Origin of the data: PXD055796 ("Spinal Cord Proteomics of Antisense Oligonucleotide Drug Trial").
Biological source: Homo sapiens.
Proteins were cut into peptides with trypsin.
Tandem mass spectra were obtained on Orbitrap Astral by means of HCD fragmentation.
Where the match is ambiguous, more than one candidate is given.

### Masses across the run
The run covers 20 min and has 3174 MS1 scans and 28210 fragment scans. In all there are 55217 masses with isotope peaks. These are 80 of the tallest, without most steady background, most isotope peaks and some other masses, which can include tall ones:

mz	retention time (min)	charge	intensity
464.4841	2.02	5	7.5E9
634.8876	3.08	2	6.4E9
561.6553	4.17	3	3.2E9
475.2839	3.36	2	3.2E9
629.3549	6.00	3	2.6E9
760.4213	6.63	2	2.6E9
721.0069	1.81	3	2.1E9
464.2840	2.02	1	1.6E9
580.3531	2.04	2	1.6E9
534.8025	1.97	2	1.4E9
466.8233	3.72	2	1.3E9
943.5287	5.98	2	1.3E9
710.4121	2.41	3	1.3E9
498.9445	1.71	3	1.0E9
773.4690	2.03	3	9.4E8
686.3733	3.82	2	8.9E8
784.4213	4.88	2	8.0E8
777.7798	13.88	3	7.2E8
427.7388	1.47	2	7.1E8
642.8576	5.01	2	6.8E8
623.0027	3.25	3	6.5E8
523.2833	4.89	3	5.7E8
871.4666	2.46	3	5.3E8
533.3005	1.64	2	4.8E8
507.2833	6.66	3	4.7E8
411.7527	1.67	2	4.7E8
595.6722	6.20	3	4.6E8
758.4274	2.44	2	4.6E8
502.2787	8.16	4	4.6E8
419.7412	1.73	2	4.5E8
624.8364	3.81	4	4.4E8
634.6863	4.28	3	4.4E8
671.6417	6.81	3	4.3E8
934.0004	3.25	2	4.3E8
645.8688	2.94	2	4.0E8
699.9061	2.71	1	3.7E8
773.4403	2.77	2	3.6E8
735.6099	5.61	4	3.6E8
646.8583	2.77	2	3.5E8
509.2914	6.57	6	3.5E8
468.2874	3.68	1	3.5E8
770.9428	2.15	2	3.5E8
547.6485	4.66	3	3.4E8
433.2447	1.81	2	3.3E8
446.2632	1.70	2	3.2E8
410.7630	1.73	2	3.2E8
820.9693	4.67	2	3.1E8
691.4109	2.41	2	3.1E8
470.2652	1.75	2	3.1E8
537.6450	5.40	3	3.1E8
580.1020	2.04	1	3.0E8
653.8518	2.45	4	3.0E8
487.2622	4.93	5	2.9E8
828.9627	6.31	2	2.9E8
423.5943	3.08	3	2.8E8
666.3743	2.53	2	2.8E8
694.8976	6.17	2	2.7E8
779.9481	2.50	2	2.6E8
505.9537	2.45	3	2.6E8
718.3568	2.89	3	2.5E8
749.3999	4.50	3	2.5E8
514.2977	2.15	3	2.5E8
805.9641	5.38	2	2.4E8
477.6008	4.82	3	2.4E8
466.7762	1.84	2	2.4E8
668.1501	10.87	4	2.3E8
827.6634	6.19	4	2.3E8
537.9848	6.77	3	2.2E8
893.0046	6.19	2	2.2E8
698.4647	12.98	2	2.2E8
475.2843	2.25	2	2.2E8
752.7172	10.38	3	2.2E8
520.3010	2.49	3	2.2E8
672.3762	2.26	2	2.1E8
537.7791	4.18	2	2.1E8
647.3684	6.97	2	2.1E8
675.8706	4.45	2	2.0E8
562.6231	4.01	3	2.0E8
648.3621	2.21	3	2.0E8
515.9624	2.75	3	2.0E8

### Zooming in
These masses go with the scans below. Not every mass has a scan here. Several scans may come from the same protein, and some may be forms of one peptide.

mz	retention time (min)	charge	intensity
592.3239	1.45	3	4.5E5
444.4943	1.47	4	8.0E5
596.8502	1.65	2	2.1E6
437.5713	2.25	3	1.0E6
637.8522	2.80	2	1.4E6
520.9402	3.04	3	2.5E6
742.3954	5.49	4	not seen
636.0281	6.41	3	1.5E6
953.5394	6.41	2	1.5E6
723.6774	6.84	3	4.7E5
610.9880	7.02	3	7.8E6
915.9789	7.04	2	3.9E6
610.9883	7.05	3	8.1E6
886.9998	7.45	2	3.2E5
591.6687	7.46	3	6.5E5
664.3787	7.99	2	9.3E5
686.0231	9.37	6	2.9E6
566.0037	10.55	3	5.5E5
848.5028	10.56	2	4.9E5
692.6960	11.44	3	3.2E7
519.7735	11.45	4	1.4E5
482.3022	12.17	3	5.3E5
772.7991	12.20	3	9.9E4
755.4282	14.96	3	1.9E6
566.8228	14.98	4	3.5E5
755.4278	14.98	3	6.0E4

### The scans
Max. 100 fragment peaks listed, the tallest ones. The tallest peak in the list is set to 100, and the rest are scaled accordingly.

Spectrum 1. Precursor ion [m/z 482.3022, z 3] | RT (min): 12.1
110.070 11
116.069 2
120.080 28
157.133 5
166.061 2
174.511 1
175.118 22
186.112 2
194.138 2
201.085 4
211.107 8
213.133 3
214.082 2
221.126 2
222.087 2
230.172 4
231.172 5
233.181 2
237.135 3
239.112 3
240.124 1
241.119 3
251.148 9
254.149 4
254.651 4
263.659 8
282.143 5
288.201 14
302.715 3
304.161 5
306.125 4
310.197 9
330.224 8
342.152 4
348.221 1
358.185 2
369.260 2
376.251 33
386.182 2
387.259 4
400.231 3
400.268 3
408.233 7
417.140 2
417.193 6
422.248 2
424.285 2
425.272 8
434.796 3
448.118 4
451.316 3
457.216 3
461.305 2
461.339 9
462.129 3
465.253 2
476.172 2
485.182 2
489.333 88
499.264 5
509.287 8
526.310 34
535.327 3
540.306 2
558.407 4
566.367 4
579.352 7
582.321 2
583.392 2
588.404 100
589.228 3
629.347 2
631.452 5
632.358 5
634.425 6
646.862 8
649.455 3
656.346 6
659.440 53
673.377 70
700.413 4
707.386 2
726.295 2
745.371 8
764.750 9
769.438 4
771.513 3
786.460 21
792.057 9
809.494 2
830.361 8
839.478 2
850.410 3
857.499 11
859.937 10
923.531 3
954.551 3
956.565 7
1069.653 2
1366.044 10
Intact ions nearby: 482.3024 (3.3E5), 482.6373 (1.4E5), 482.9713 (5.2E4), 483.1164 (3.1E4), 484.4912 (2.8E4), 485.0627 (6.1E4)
Best candidate: [TMTpro]-ALVAIFTHLR
Reliability: 99%
Ions assigned: 175.12 y1, 288.20 y2, 213.13 y3^2, 526.31 y4, 263.66 y4^2, 673.38 y5, 786.46 y6, 857.50 y7, 956.57 y8, 1069.65 y9, 535.33 y9^2, 376.25 b1, 489.33 b2, 588.40 b3, 659.44 b4, 579.35 b8^2, 408.23 y3-NH3, 509.29 y4-NH3, 254.65 y4-H2O^2, 656.35 y5-NH3, 769.44 y6-NH3, 839.48 y7-H2O, 461.34 a2, 239.11 internal TH, 251.15 internal HL, 386.18 internal FTH, 499.26 internal IFTH, 110.07 imm. H, 120.08 imm. F

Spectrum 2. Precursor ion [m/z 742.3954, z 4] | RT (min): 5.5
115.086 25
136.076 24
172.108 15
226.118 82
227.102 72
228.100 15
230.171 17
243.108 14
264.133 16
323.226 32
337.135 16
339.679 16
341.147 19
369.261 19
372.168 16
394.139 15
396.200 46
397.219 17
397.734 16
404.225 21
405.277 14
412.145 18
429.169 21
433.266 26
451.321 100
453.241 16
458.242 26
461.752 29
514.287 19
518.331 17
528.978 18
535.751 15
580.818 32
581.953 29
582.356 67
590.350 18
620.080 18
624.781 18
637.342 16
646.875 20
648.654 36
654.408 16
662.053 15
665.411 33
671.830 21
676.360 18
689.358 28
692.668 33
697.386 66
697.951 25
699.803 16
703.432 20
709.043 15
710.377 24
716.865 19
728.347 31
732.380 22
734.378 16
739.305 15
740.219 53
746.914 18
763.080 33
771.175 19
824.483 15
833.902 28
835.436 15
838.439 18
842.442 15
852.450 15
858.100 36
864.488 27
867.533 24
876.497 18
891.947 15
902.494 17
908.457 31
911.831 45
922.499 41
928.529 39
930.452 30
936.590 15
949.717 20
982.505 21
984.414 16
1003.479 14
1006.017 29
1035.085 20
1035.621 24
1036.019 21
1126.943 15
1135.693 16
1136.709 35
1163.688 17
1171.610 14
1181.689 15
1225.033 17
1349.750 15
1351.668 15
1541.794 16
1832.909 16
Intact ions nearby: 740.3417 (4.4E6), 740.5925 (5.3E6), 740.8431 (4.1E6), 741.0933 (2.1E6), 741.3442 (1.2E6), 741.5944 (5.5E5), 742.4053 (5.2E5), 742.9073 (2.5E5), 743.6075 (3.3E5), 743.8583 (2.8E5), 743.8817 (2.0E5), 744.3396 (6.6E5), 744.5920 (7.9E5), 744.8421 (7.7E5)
Best candidate: VLRPQVTAVAQQNQGEVPEPQDMK[TMTpro]
Reliability: 90%
Ions assigned: 451.32 y1, 582.36 y2, 697.39 y3, 922.50 y5, 461.75 y5^2, 689.36 y22^4, 369.26 b3, 433.27 b8^2, 1035.62 b10, 1163.69 b11, 404.23 y4-H2O^2, 453.24 y5-NH3^2, 1135.69 a11

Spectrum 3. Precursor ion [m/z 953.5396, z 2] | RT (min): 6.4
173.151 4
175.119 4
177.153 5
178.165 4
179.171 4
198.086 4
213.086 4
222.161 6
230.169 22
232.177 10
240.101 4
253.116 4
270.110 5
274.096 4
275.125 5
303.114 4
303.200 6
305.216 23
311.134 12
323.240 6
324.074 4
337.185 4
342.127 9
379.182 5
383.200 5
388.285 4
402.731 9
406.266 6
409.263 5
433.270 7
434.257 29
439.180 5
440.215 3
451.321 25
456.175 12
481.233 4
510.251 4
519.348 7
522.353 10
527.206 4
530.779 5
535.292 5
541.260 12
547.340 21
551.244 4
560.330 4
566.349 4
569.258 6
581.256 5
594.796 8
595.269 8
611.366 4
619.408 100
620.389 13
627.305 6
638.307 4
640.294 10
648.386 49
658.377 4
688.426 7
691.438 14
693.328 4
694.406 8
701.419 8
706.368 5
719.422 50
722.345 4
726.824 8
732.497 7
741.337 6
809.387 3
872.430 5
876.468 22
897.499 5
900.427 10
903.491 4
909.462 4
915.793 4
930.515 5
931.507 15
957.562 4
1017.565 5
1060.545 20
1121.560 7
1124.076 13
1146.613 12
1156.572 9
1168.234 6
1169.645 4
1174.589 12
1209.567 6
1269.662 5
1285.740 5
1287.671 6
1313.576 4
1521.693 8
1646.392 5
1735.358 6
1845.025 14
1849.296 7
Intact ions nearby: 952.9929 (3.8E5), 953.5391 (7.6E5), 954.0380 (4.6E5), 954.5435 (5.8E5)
Best candidate: [TMTpro]-ELTAPDENIPAK[TMTpro]
Reliability: 99%
Ions assigned: 451.32 y1, 522.35 y2, 619.41 y3, 732.50 y4, 434.26 b1, 547.34 b2, 648.39 b3, 719.42 b4, 931.51 b6, 1060.55 b7, 1174.59 b8, 1287.67 b9, 957.56 y6-H2O, 1169.65 y8-H2O, 701.42 b4-H2O, 1156.57 b8-H2O, 1269.66 b9-H2O, 406.27 a1, 519.35 a2, 620.39 a3, 213.09 internal PD, 342.13 internal PDE, 569.26 internal PDENI, 305.22 cleaved tag

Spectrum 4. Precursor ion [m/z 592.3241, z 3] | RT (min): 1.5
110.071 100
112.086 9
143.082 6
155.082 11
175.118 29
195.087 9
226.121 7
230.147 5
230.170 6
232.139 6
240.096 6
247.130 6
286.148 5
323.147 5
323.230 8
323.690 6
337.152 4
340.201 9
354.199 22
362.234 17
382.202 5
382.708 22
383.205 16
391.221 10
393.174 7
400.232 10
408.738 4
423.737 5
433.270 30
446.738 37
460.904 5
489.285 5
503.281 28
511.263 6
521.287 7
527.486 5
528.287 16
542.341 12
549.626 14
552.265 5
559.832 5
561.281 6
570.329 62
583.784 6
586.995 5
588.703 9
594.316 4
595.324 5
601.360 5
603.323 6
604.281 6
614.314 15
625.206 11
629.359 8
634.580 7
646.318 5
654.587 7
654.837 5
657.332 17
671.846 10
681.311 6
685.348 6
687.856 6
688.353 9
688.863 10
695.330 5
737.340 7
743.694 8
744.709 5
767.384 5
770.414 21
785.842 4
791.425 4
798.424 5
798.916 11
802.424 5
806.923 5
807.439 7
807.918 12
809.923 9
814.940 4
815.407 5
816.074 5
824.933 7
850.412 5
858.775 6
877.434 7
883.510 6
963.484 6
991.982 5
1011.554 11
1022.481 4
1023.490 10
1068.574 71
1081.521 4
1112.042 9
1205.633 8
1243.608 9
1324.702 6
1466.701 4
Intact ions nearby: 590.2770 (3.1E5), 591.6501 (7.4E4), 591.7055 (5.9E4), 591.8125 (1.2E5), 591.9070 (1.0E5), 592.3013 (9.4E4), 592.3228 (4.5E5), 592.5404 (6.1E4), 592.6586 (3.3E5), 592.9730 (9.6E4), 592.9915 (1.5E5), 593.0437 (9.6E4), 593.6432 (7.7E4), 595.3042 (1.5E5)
Best candidate: [TMTpro]-QHHGQLLEQPQR
Reliability: 99%
Ions assigned: 175.12 y1, 400.23 y3, 528.29 y4, 657.33 y5, 770.41 y6, 883.51 y7, 1011.55 y8, 1068.57 y9, 1205.63 y10, 603.32 y10^2, 671.85 y11^2, 433.27 b1, 570.33 b2, 354.20 b3^2, 382.71 b4^2, 446.74 b5^2, 503.28 b6^2, 559.83 b7^2, 286.15 y2-NH3, 383.21 y3-NH3, 511.26 y4-NH3, 594.32 y10-H2O^2, 1324.70 y11-H2O, 542.34 a2, 195.09 internal HG, 323.15 internal HGQ, 110.07 imm. H, 112.09 imm. R-NH3

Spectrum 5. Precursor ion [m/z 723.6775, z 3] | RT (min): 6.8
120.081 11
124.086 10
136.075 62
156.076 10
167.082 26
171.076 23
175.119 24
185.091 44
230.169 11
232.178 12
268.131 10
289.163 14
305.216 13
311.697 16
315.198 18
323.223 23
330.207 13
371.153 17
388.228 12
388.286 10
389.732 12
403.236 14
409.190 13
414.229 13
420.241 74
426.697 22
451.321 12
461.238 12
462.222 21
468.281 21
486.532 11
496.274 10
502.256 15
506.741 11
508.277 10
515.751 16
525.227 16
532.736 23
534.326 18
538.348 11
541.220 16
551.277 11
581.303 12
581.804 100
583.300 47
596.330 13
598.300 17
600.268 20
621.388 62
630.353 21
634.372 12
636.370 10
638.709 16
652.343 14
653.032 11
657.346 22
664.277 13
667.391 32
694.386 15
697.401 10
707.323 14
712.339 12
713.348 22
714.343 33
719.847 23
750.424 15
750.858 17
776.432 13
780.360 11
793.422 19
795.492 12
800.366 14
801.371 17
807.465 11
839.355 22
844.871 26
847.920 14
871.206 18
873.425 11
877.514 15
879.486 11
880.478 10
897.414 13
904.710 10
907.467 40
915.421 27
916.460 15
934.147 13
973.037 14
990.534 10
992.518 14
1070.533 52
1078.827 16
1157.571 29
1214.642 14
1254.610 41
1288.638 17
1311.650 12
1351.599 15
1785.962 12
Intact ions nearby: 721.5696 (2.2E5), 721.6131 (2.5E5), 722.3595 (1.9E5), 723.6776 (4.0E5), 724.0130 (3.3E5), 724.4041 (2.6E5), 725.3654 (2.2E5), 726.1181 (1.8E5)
Best candidate: [TMTpro]-N[Deamidated]YMSNPSYNYEIVNR
Reliability: 99%
Ions assigned: 175.12 y1, 289.16 y2, 388.23 y3, 630.35 y5, 793.42 y6, 907.47 y7, 1070.53 y8, 1157.57 y9, 1254.61 y10, 420.24 b1, 583.30 b2, 714.34 b3, 801.37 b4, 915.42 b5, 719.85 y12-NH3^2, 897.41 b5-H2O, 136.08 imm. Y, 305.22 cleaved tag

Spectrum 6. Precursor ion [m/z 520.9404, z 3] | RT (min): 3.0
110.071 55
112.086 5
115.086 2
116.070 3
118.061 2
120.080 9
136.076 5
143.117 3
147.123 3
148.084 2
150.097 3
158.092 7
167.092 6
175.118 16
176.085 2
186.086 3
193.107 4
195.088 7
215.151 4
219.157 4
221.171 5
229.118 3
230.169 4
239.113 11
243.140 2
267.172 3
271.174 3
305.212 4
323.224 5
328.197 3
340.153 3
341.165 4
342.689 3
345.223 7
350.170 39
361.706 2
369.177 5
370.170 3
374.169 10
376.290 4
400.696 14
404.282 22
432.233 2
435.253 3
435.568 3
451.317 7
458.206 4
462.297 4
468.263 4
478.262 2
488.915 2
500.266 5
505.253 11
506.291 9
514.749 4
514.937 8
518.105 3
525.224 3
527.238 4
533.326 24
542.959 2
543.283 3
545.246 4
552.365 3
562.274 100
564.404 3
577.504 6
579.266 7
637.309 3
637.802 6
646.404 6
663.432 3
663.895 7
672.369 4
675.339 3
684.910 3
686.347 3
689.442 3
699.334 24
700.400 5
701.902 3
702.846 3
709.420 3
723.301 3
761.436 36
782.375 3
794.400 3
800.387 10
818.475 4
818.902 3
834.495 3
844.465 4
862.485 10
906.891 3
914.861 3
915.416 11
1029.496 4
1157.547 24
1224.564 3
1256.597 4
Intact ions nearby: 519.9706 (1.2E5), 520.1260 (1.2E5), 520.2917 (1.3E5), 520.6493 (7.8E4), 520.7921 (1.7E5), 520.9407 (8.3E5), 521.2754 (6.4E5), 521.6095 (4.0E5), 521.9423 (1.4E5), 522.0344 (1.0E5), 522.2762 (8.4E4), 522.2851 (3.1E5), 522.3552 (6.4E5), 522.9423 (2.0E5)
Best candidate: [TMTpro]-VELDTHGC[Carbamidomethyl]GLR
Reliability: 99%
Ions assigned: 175.12 y1, 345.22 y3, 505.25 y4, 562.27 y5, 699.33 y6, 350.17 y6^2, 800.39 y7, 400.70 y7^2, 915.42 y8, 458.21 y8^2, 514.75 y9^2, 1157.55 y10, 579.27 y10^2, 404.28 b1, 533.33 b2, 646.40 b3, 761.44 b4, 862.49 b5, 500.27 b6^2, 637.31 b9^2, 158.09 y1-NH3, 271.17 y2-NH3, 328.20 y3-NH3, 545.25 y5-NH3, 782.38 y7-H2O, 844.47 b5-H2O, 376.29 a1, 514.94 precursor-H2O^3, 167.09 internal HG-CO, 195.09 internal HG, 229.12 internal LD, 239.11 internal TH, 110.07 imm. H, 112.09 imm. R-NH3, 305.21 cleaved tag

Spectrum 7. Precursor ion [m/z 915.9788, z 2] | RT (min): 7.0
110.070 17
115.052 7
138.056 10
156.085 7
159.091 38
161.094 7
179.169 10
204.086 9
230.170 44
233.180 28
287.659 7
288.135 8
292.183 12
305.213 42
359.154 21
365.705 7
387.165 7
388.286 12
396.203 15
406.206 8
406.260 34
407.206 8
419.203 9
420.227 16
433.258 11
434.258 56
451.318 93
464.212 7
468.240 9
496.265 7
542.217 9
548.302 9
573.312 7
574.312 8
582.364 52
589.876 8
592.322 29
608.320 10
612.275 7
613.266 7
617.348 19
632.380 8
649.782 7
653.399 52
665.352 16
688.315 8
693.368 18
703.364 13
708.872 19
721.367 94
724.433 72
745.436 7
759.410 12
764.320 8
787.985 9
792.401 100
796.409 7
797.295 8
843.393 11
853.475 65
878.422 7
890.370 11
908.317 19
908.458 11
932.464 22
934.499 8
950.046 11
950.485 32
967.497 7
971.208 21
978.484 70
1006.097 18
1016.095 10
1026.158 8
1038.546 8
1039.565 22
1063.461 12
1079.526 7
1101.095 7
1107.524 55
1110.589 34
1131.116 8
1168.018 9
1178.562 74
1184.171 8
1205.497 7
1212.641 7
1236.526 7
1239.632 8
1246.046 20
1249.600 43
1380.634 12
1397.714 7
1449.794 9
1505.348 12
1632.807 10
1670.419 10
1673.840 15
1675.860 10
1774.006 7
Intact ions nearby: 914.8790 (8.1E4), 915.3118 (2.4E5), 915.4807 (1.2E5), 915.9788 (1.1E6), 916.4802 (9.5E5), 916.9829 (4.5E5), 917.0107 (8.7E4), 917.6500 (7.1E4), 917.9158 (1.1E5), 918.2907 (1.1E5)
Best candidate: [TMTpro]-EGTEAWEAAMK[TMTpro]
Reliability: 99%
Ions assigned: 451.32 y1, 582.36 y2, 653.40 y3, 724.43 y4, 853.48 y5, 1039.57 y6, 1110.59 y7, 1239.63 y8, 1397.71 y10, 434.26 b1, 592.32 b3, 721.37 b4, 792.40 b5, 978.48 b6, 1107.52 b7, 1178.56 b8, 1249.60 b9, 1380.63 b10, 574.31 b3-H2O, 703.36 b4-H2O, 406.26 a1, 693.37 a4, 950.49 a6, 1079.53 a7, 359.15 internal GTEA, 387.17 internal EAW, 159.09 imm. W, 305.21 cleaved tag

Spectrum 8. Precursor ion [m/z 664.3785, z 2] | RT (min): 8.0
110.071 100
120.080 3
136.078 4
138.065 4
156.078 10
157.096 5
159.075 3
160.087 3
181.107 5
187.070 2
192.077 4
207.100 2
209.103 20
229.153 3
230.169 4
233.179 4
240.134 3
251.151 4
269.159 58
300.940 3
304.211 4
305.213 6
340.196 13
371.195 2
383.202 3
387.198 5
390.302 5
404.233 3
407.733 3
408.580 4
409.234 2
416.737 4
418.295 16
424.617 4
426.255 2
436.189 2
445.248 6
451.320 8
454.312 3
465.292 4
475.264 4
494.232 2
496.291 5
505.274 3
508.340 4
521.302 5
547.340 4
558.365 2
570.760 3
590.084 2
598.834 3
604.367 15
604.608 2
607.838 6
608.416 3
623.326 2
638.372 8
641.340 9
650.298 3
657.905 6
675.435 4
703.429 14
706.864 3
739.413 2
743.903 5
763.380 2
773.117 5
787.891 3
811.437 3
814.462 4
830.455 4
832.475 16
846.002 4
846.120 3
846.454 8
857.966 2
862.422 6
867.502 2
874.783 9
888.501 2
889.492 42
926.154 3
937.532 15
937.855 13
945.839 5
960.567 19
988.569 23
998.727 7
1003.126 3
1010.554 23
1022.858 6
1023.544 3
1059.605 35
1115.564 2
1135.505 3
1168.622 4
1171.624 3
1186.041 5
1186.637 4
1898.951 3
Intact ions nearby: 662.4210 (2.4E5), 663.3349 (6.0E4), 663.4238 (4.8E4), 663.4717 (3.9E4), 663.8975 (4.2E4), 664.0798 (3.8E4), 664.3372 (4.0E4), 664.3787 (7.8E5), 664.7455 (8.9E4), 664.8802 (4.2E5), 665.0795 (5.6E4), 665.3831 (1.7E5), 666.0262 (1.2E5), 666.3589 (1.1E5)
Best candidate: [TMTpro]-LEGVEGVAHI
Reliability: 99%
Ions assigned: 269.16 y2, 340.20 y3, 496.29 y5, 418.30 b1, 547.34 b2, 604.37 b3, 703.43 b4, 832.48 b5, 889.49 b6, 988.57 b7, 1059.61 b8, 598.83 b9^2, 251.15 y2-H2O, 814.46 b5-H2O, 390.30 a1, 675.44 a4, 960.57 a7, 157.10 internal GV, 159.08 internal EG-CO, 181.11 internal AH-CO, 187.07 internal EG, 209.10 internal AH, 110.07 imm. H, 305.21 cleaved tag

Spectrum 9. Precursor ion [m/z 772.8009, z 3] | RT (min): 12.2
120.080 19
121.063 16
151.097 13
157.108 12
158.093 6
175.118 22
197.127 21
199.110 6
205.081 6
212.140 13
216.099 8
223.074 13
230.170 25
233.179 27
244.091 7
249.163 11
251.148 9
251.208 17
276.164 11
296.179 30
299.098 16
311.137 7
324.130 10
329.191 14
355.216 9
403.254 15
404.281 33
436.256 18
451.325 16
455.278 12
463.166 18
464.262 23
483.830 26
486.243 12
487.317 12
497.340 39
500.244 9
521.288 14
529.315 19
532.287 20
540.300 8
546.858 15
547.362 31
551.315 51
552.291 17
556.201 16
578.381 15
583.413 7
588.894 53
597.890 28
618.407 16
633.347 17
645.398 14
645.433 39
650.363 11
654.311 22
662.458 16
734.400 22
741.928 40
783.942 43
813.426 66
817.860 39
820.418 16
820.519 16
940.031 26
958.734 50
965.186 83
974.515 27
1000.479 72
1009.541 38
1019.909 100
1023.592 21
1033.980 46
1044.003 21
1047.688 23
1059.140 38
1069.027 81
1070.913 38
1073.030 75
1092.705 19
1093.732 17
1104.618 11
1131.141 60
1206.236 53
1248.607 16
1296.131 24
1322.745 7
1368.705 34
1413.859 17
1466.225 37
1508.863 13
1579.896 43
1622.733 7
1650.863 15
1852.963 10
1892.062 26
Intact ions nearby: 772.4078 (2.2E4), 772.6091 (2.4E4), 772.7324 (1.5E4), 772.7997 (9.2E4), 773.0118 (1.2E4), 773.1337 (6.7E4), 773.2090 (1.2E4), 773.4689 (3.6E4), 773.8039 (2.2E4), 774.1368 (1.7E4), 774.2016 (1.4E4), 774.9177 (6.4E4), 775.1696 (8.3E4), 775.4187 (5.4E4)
Best candidate: [TMTpro]-K[TMTpro]ASVVTLPVYLNFTR
Reliability: 99%
Ions assigned: 175.12 y1, 276.16 y2, 650.36 y5, 813.43 y6, 1009.54 y8, 1322.75 y11, 1508.86 y13, 1579.90 y14, 1093.73 b5, 547.36 b5^2, 597.89 b6^2, 157.11 y1-H2O, 158.09 y1-NH3, 633.35 y5-NH3, 1104.62 y9-H2O, 588.89 b6-H2O^2, 645.43 b7-H2O^2, 120.08 imm. F

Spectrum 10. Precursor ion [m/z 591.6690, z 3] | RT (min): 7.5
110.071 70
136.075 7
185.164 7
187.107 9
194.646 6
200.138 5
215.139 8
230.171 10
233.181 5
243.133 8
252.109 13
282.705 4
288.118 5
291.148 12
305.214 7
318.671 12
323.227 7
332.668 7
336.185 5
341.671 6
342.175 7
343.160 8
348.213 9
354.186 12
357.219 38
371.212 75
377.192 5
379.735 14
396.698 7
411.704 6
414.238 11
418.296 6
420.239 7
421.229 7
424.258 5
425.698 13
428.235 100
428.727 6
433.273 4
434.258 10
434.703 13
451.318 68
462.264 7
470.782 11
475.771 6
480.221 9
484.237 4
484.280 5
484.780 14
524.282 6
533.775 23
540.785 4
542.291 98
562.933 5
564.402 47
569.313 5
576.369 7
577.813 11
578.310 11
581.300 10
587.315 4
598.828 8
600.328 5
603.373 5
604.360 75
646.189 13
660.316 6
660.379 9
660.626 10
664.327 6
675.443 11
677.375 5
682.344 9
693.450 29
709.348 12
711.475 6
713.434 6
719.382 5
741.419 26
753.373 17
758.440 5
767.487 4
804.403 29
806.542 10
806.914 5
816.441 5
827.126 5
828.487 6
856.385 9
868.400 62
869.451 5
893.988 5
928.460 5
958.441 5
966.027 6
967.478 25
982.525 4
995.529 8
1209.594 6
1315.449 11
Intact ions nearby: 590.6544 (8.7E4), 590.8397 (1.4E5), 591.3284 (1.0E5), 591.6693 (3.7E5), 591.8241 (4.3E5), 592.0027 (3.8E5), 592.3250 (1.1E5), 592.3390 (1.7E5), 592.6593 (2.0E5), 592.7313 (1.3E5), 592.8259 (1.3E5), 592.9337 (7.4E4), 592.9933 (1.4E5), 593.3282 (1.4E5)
Best candidate: [TMTpro]-EM[Oxidation]TADVIELK[TMTpro]
Reliability: 99%
Ions assigned: 451.32 y1, 564.40 y2, 282.71 y2^2, 693.45 y3, 806.54 y4, 434.26 b1, 581.30 b2, 682.34 b3, 753.37 b4, 868.40 b5, 967.48 b6, 1209.59 b8, 675.44 y3-H2O, 664.33 b3-H2O, 804.40 b5-CH4SO, 288.12 internal TAD, 305.21 cleaved tag

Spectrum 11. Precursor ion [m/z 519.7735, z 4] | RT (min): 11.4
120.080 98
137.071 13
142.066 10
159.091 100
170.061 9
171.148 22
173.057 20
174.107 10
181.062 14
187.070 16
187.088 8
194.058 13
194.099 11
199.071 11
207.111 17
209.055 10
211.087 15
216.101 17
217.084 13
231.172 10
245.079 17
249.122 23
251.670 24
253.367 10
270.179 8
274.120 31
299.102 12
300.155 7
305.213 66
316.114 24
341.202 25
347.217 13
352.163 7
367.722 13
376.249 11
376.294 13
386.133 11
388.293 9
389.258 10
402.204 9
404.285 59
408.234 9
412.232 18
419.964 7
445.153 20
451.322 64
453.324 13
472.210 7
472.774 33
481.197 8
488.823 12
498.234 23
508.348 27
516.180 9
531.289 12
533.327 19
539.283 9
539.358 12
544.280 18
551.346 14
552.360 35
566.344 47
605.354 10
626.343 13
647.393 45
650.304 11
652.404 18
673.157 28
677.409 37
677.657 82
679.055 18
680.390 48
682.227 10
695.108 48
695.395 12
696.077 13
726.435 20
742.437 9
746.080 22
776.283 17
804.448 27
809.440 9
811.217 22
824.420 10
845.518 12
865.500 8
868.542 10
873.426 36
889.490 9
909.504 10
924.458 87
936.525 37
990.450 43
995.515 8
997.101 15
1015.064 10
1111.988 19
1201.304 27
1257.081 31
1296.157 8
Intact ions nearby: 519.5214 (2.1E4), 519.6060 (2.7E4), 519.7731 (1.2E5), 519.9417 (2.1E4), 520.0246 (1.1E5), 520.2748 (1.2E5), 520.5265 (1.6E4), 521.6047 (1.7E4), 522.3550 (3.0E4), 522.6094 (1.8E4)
Best candidate: [TMTpro]-VFEEDALSWEDK[TMTpro]
Reliability: 99%
Ions assigned: 451.32 y1, 566.34 y2, 695.40 y3, 404.29 b1, 551.35 b2, 680.39 b3, 809.44 b4, 924.46 b5, 995.52 b6, 376.29 a1, 652.40 a3, 300.16 internal DAL, 316.11 internal EDA, 120.08 imm. F, 159.09 imm. W, 305.21 cleaved tag

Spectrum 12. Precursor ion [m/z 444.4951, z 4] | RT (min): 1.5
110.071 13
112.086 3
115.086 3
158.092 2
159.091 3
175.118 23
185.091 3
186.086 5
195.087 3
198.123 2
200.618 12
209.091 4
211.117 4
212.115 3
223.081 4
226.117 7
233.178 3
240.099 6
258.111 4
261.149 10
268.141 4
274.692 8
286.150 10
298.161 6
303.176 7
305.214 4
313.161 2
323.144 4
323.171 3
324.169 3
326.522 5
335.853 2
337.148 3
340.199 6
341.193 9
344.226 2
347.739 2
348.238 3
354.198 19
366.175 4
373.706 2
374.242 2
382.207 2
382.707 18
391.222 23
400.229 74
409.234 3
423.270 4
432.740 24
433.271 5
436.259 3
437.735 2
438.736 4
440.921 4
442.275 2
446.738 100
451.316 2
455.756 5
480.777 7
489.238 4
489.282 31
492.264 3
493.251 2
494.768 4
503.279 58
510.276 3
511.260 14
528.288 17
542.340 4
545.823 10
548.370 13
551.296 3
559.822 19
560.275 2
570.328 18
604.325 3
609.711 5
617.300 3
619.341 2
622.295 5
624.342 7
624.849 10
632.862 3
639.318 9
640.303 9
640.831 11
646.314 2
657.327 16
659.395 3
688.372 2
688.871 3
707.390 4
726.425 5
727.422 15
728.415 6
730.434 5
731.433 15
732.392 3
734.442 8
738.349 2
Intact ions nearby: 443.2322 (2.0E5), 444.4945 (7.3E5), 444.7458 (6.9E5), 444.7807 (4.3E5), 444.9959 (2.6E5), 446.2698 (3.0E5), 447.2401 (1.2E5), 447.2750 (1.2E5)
Same neutral mass as scan 4, at another charge and at about the same time. Shared peaks include that scan's b4^2, b5^2, b6^2, b7^2, y1, y3, y4 and y5.
Best candidate: [TMTpro]-QHHGQLLEQPQR
Reliability: 99%
Ions assigned: 175.12 y1, 303.18 y2, 400.23 y3, 200.62 y3^2, 528.29 y4, 657.33 y5, 433.27 b1, 570.33 b2, 707.39 b3, 354.20 b3^2, 382.71 b4^2, 446.74 b5^2, 298.16 b5^3, 503.28 b6^2, 335.85 b6^3, 559.82 b7^2, 624.34 b8^2, 688.37 b9^2, 158.09 y1-NH3, 286.15 y2-NH3, 510.28 y4-H2O, 511.26 y4-NH3, 639.32 y5-H2O, 640.30 y5-NH3, 373.71 b4-H2O^2, 437.74 b5-H2O^2, 494.77 b6-NH3^2, 542.34 a2, 186.09 internal GQ, 195.09 internal HG, 198.12 internal QP-CO, 226.12 internal QP, 323.14 internal HGQ, 110.07 imm. H, 112.09 imm. R-NH3, 305.21 cleaved tag, 688.87 b9^2 13C

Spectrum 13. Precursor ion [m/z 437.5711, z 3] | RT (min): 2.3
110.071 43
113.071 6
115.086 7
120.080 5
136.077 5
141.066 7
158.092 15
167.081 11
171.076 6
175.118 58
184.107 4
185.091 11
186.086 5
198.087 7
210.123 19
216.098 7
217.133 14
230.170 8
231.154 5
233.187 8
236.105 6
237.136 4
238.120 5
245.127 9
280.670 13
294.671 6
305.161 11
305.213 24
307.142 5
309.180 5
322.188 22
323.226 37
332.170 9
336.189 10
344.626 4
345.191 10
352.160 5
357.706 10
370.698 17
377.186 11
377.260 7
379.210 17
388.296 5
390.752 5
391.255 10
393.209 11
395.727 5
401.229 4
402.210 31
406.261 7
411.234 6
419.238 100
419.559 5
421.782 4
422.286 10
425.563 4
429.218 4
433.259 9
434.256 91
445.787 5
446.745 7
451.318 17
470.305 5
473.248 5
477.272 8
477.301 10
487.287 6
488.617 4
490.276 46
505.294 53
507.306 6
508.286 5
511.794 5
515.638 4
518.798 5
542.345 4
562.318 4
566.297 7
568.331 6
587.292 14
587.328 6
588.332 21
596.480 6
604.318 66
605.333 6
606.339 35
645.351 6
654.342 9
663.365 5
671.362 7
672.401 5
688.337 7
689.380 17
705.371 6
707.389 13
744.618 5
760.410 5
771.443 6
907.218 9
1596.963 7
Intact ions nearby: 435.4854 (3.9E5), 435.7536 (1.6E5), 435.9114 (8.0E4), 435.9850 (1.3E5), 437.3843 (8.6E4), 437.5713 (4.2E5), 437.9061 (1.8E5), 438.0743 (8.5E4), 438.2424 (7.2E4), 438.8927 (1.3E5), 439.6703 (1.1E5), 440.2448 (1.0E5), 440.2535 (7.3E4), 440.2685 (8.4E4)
Best candidate: [TMTpro]-EATTNAPFR
Reliability: 99%
Ions assigned: 175.12 y1, 322.19 y2, 419.24 y3, 210.12 y3^2, 490.28 y4, 604.32 y5, 705.37 y6, 434.26 b1, 505.29 b2, 606.34 b3, 707.39 b4, 158.09 y1-NH3, 305.16 y2-NH3, 401.23 y3-H2O, 402.21 y3-NH3, 473.25 y4-NH3, 587.29 y5-NH3, 688.34 y6-NH3, 487.29 b2-H2O, 588.33 b3-H2O, 689.38 b4-H2O, 406.26 a1, 477.30 a2, 186.09 internal NA, 198.09 internal TN-H2O, 216.10 internal TN, 217.13 internal PF-CO, 245.13 internal PF, 120.08 imm. F, 305.21 cleaved tag

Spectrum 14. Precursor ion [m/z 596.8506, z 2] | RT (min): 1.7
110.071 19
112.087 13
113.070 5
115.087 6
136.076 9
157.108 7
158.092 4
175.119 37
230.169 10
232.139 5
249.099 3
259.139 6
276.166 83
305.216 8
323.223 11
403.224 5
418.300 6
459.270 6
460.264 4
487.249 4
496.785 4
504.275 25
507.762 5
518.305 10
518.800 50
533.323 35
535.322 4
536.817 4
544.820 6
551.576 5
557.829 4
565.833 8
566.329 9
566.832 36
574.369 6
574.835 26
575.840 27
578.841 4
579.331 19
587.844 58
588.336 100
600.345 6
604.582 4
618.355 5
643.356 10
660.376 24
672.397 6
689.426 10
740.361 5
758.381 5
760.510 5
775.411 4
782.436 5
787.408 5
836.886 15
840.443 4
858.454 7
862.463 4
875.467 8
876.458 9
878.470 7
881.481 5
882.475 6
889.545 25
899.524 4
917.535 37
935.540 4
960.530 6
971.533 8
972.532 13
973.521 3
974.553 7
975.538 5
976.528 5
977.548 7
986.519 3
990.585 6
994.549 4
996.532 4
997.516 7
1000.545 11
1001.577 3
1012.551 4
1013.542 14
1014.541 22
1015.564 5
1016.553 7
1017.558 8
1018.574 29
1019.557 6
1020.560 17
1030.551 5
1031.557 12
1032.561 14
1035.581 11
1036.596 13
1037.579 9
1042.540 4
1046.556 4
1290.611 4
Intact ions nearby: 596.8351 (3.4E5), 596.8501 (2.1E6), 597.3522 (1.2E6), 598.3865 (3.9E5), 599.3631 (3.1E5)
Best candidate: [TMTpro]-IDRVETR
Reliability: 90%
Ions assigned: 175.12 y1, 276.17 y2, 504.28 y4, 660.38 y5, 775.41 y6, 418.30 b1, 533.32 b2, 689.43 b3, 917.54 b5, 459.27 b5^2, 1018.57 b6, 157.11 y1-H2O, 158.09 y1-NH3, 259.14 y2-NH3, 487.25 y4-NH3, 643.36 y5-NH3, 758.38 y6-NH3, 672.40 b3-NH3, 899.52 b5-H2O, 889.55 a5, 990.59 a6, 587.84 precursor-H2O^2, 588.34 precursor-NH3^2, 112.09 imm. R-NH3, 305.22 cleaved tag

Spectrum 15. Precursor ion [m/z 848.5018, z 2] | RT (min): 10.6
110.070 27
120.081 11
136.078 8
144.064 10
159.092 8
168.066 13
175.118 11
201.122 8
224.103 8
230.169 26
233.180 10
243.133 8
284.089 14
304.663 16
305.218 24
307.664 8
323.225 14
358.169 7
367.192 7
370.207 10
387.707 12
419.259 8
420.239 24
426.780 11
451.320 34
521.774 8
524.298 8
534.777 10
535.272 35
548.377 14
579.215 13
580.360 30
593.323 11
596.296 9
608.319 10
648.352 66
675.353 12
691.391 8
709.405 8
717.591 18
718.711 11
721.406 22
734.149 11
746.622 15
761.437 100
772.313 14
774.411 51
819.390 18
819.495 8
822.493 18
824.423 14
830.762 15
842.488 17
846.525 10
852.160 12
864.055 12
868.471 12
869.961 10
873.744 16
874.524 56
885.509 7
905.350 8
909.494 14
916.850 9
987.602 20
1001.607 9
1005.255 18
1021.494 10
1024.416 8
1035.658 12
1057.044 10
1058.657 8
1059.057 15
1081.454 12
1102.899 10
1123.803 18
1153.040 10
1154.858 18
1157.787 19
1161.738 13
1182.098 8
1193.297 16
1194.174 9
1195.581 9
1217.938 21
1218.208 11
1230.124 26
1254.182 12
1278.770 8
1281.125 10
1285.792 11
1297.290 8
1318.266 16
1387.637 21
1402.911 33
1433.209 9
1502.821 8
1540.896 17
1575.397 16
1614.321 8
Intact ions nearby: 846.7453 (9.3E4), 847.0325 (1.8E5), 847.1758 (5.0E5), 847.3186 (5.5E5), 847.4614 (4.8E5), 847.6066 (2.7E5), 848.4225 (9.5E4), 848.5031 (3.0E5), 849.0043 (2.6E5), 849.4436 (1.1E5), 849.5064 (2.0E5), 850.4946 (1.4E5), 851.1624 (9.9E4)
Best candidate: [TMTpro]-DDLLIIEEK[TMTpro]
Reliability: 99%
Ions assigned: 451.32 y1, 580.36 y2, 709.41 y3, 822.49 y4, 1161.74 y7, 420.24 b1, 535.27 b2, 648.35 b3, 761.44 b4, 874.52 b5, 987.60 b6, 691.39 y3-H2O, 846.53 a5

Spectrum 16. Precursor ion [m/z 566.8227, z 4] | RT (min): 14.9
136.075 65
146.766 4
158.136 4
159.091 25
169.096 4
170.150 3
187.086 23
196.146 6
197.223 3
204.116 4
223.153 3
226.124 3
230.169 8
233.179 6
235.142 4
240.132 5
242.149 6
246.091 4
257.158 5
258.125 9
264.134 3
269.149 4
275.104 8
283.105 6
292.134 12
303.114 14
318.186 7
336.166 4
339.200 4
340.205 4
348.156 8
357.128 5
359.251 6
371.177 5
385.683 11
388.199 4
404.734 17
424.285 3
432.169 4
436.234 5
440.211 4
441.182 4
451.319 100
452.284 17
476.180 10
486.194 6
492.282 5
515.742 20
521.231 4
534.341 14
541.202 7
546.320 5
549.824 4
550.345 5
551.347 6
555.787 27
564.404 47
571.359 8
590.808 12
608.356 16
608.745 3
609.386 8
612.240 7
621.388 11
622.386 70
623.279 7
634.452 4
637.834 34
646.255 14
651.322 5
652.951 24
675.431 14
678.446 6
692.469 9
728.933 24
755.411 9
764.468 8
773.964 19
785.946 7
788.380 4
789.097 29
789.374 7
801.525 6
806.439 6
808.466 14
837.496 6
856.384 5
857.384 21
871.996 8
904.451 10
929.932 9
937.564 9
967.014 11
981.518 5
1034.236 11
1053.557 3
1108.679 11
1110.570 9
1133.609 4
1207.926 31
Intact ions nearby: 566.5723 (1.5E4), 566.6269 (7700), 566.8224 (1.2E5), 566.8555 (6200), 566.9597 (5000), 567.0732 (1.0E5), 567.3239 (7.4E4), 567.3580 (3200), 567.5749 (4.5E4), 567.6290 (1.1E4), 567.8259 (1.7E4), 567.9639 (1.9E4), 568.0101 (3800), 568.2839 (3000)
Best candidate: [TMTpro]-FVAWMNGLSVYQIK[TMTpro]
Reliability: 99%
Ions assigned: 451.32 y1, 564.40 y2, 692.47 y3, 452.28 b1, 551.35 b2, 622.39 b3, 808.47 b4, 1053.56 b6, 1110.57 b7, 675.43 y3-NH3, 937.56 y5-NH3, 424.29 a1, 303.11 internal MNG, 432.17 internal WMN, 136.08 imm. Y, 159.09 imm. W

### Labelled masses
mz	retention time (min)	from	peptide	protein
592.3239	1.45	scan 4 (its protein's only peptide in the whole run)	[TMTpro]-QHHGQLLEQPQR	IQSEC3 (rests on one peptide)
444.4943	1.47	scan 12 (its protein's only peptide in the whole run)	[TMTpro]-QHHGQLLEQPQR	IQSEC3 (rests on one peptide)
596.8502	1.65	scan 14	[TMTpro]-IDRVETR	DYNC1H1
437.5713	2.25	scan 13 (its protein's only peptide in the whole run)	[TMTpro]-EATTNAPFR	SERPINB1 (rests on one peptide)
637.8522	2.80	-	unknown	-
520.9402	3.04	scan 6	[TMTpro]-VELDTHGC[Carbamidomethyl]GLR	VPS11
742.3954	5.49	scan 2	VLRPQVTAVAQQNQGEVPEPQDMK[TMTpro]	DYNC1H1
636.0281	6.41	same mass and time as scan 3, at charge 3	[TMTpro]-ELTAPDENIPAK[TMTpro]	TOP1
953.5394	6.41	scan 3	[TMTpro]-ELTAPDENIPAK[TMTpro]	TOP1
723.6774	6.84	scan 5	[TMTpro]-N[Deamidated]YMSNPSYNYEIVNR	DYNC1H1
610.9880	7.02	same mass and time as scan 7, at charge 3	[TMTpro]-EGTEAWEAAMK[TMTpro]	DYNC1H1
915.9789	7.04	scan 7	[TMTpro]-EGTEAWEAAMK[TMTpro]	DYNC1H1
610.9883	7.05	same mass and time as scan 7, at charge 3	[TMTpro]-EGTEAWEAAMK[TMTpro]	DYNC1H1
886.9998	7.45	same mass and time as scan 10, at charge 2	[TMTpro]-EM[Oxidation]TADVIELK[TMTpro]	IARS2
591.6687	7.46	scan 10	[TMTpro]-EM[Oxidation]TADVIELK[TMTpro]	IARS2
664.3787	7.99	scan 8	[TMTpro]-LEGVEGVAHI	DYNC1H1
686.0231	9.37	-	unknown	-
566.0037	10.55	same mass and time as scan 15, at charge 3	[TMTpro]-DDLLIIEEK[TMTpro]	DYNC1H1
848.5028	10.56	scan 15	[TMTpro]-DDLLIIEEK[TMTpro]	DYNC1H1
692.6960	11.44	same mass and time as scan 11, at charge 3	[TMTpro]-VFEEDALSWEDK[TMTpro]	DYNC1H1
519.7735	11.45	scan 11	[TMTpro]-VFEEDALSWEDK[TMTpro]	DYNC1H1
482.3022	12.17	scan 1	[TMTpro]-ALVAIFTHLR	DYNC1H1
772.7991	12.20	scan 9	[TMTpro]-K[TMTpro]ASVVTLPVYLNFTR	DYNC1H1
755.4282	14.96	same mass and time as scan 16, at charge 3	[TMTpro]-FVAWMNGLSVYQIK[TMTpro]	DYNC1H1
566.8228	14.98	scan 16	[TMTpro]-FVAWMNGLSVYQIK[TMTpro]	DYNC1H1
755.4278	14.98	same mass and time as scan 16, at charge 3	[TMTpro]-FVAWMNGLSVYQIK[TMTpro]	DYNC1H1

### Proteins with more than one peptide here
- Scans 1, 2, 5, 7, 8, 9, 11, 14, 15 and 16: 10 peptides of Cytoplasmic dynein 1 heavy chain 1 (DYNC1H1, Q14204). These scans cover residues 356-365, 483-506, 541-551, 557-563, 848-856, 1515-1526, 2244-2253, 2949-2962, 3370-3384 and 4601-4615 of its 4646 residues.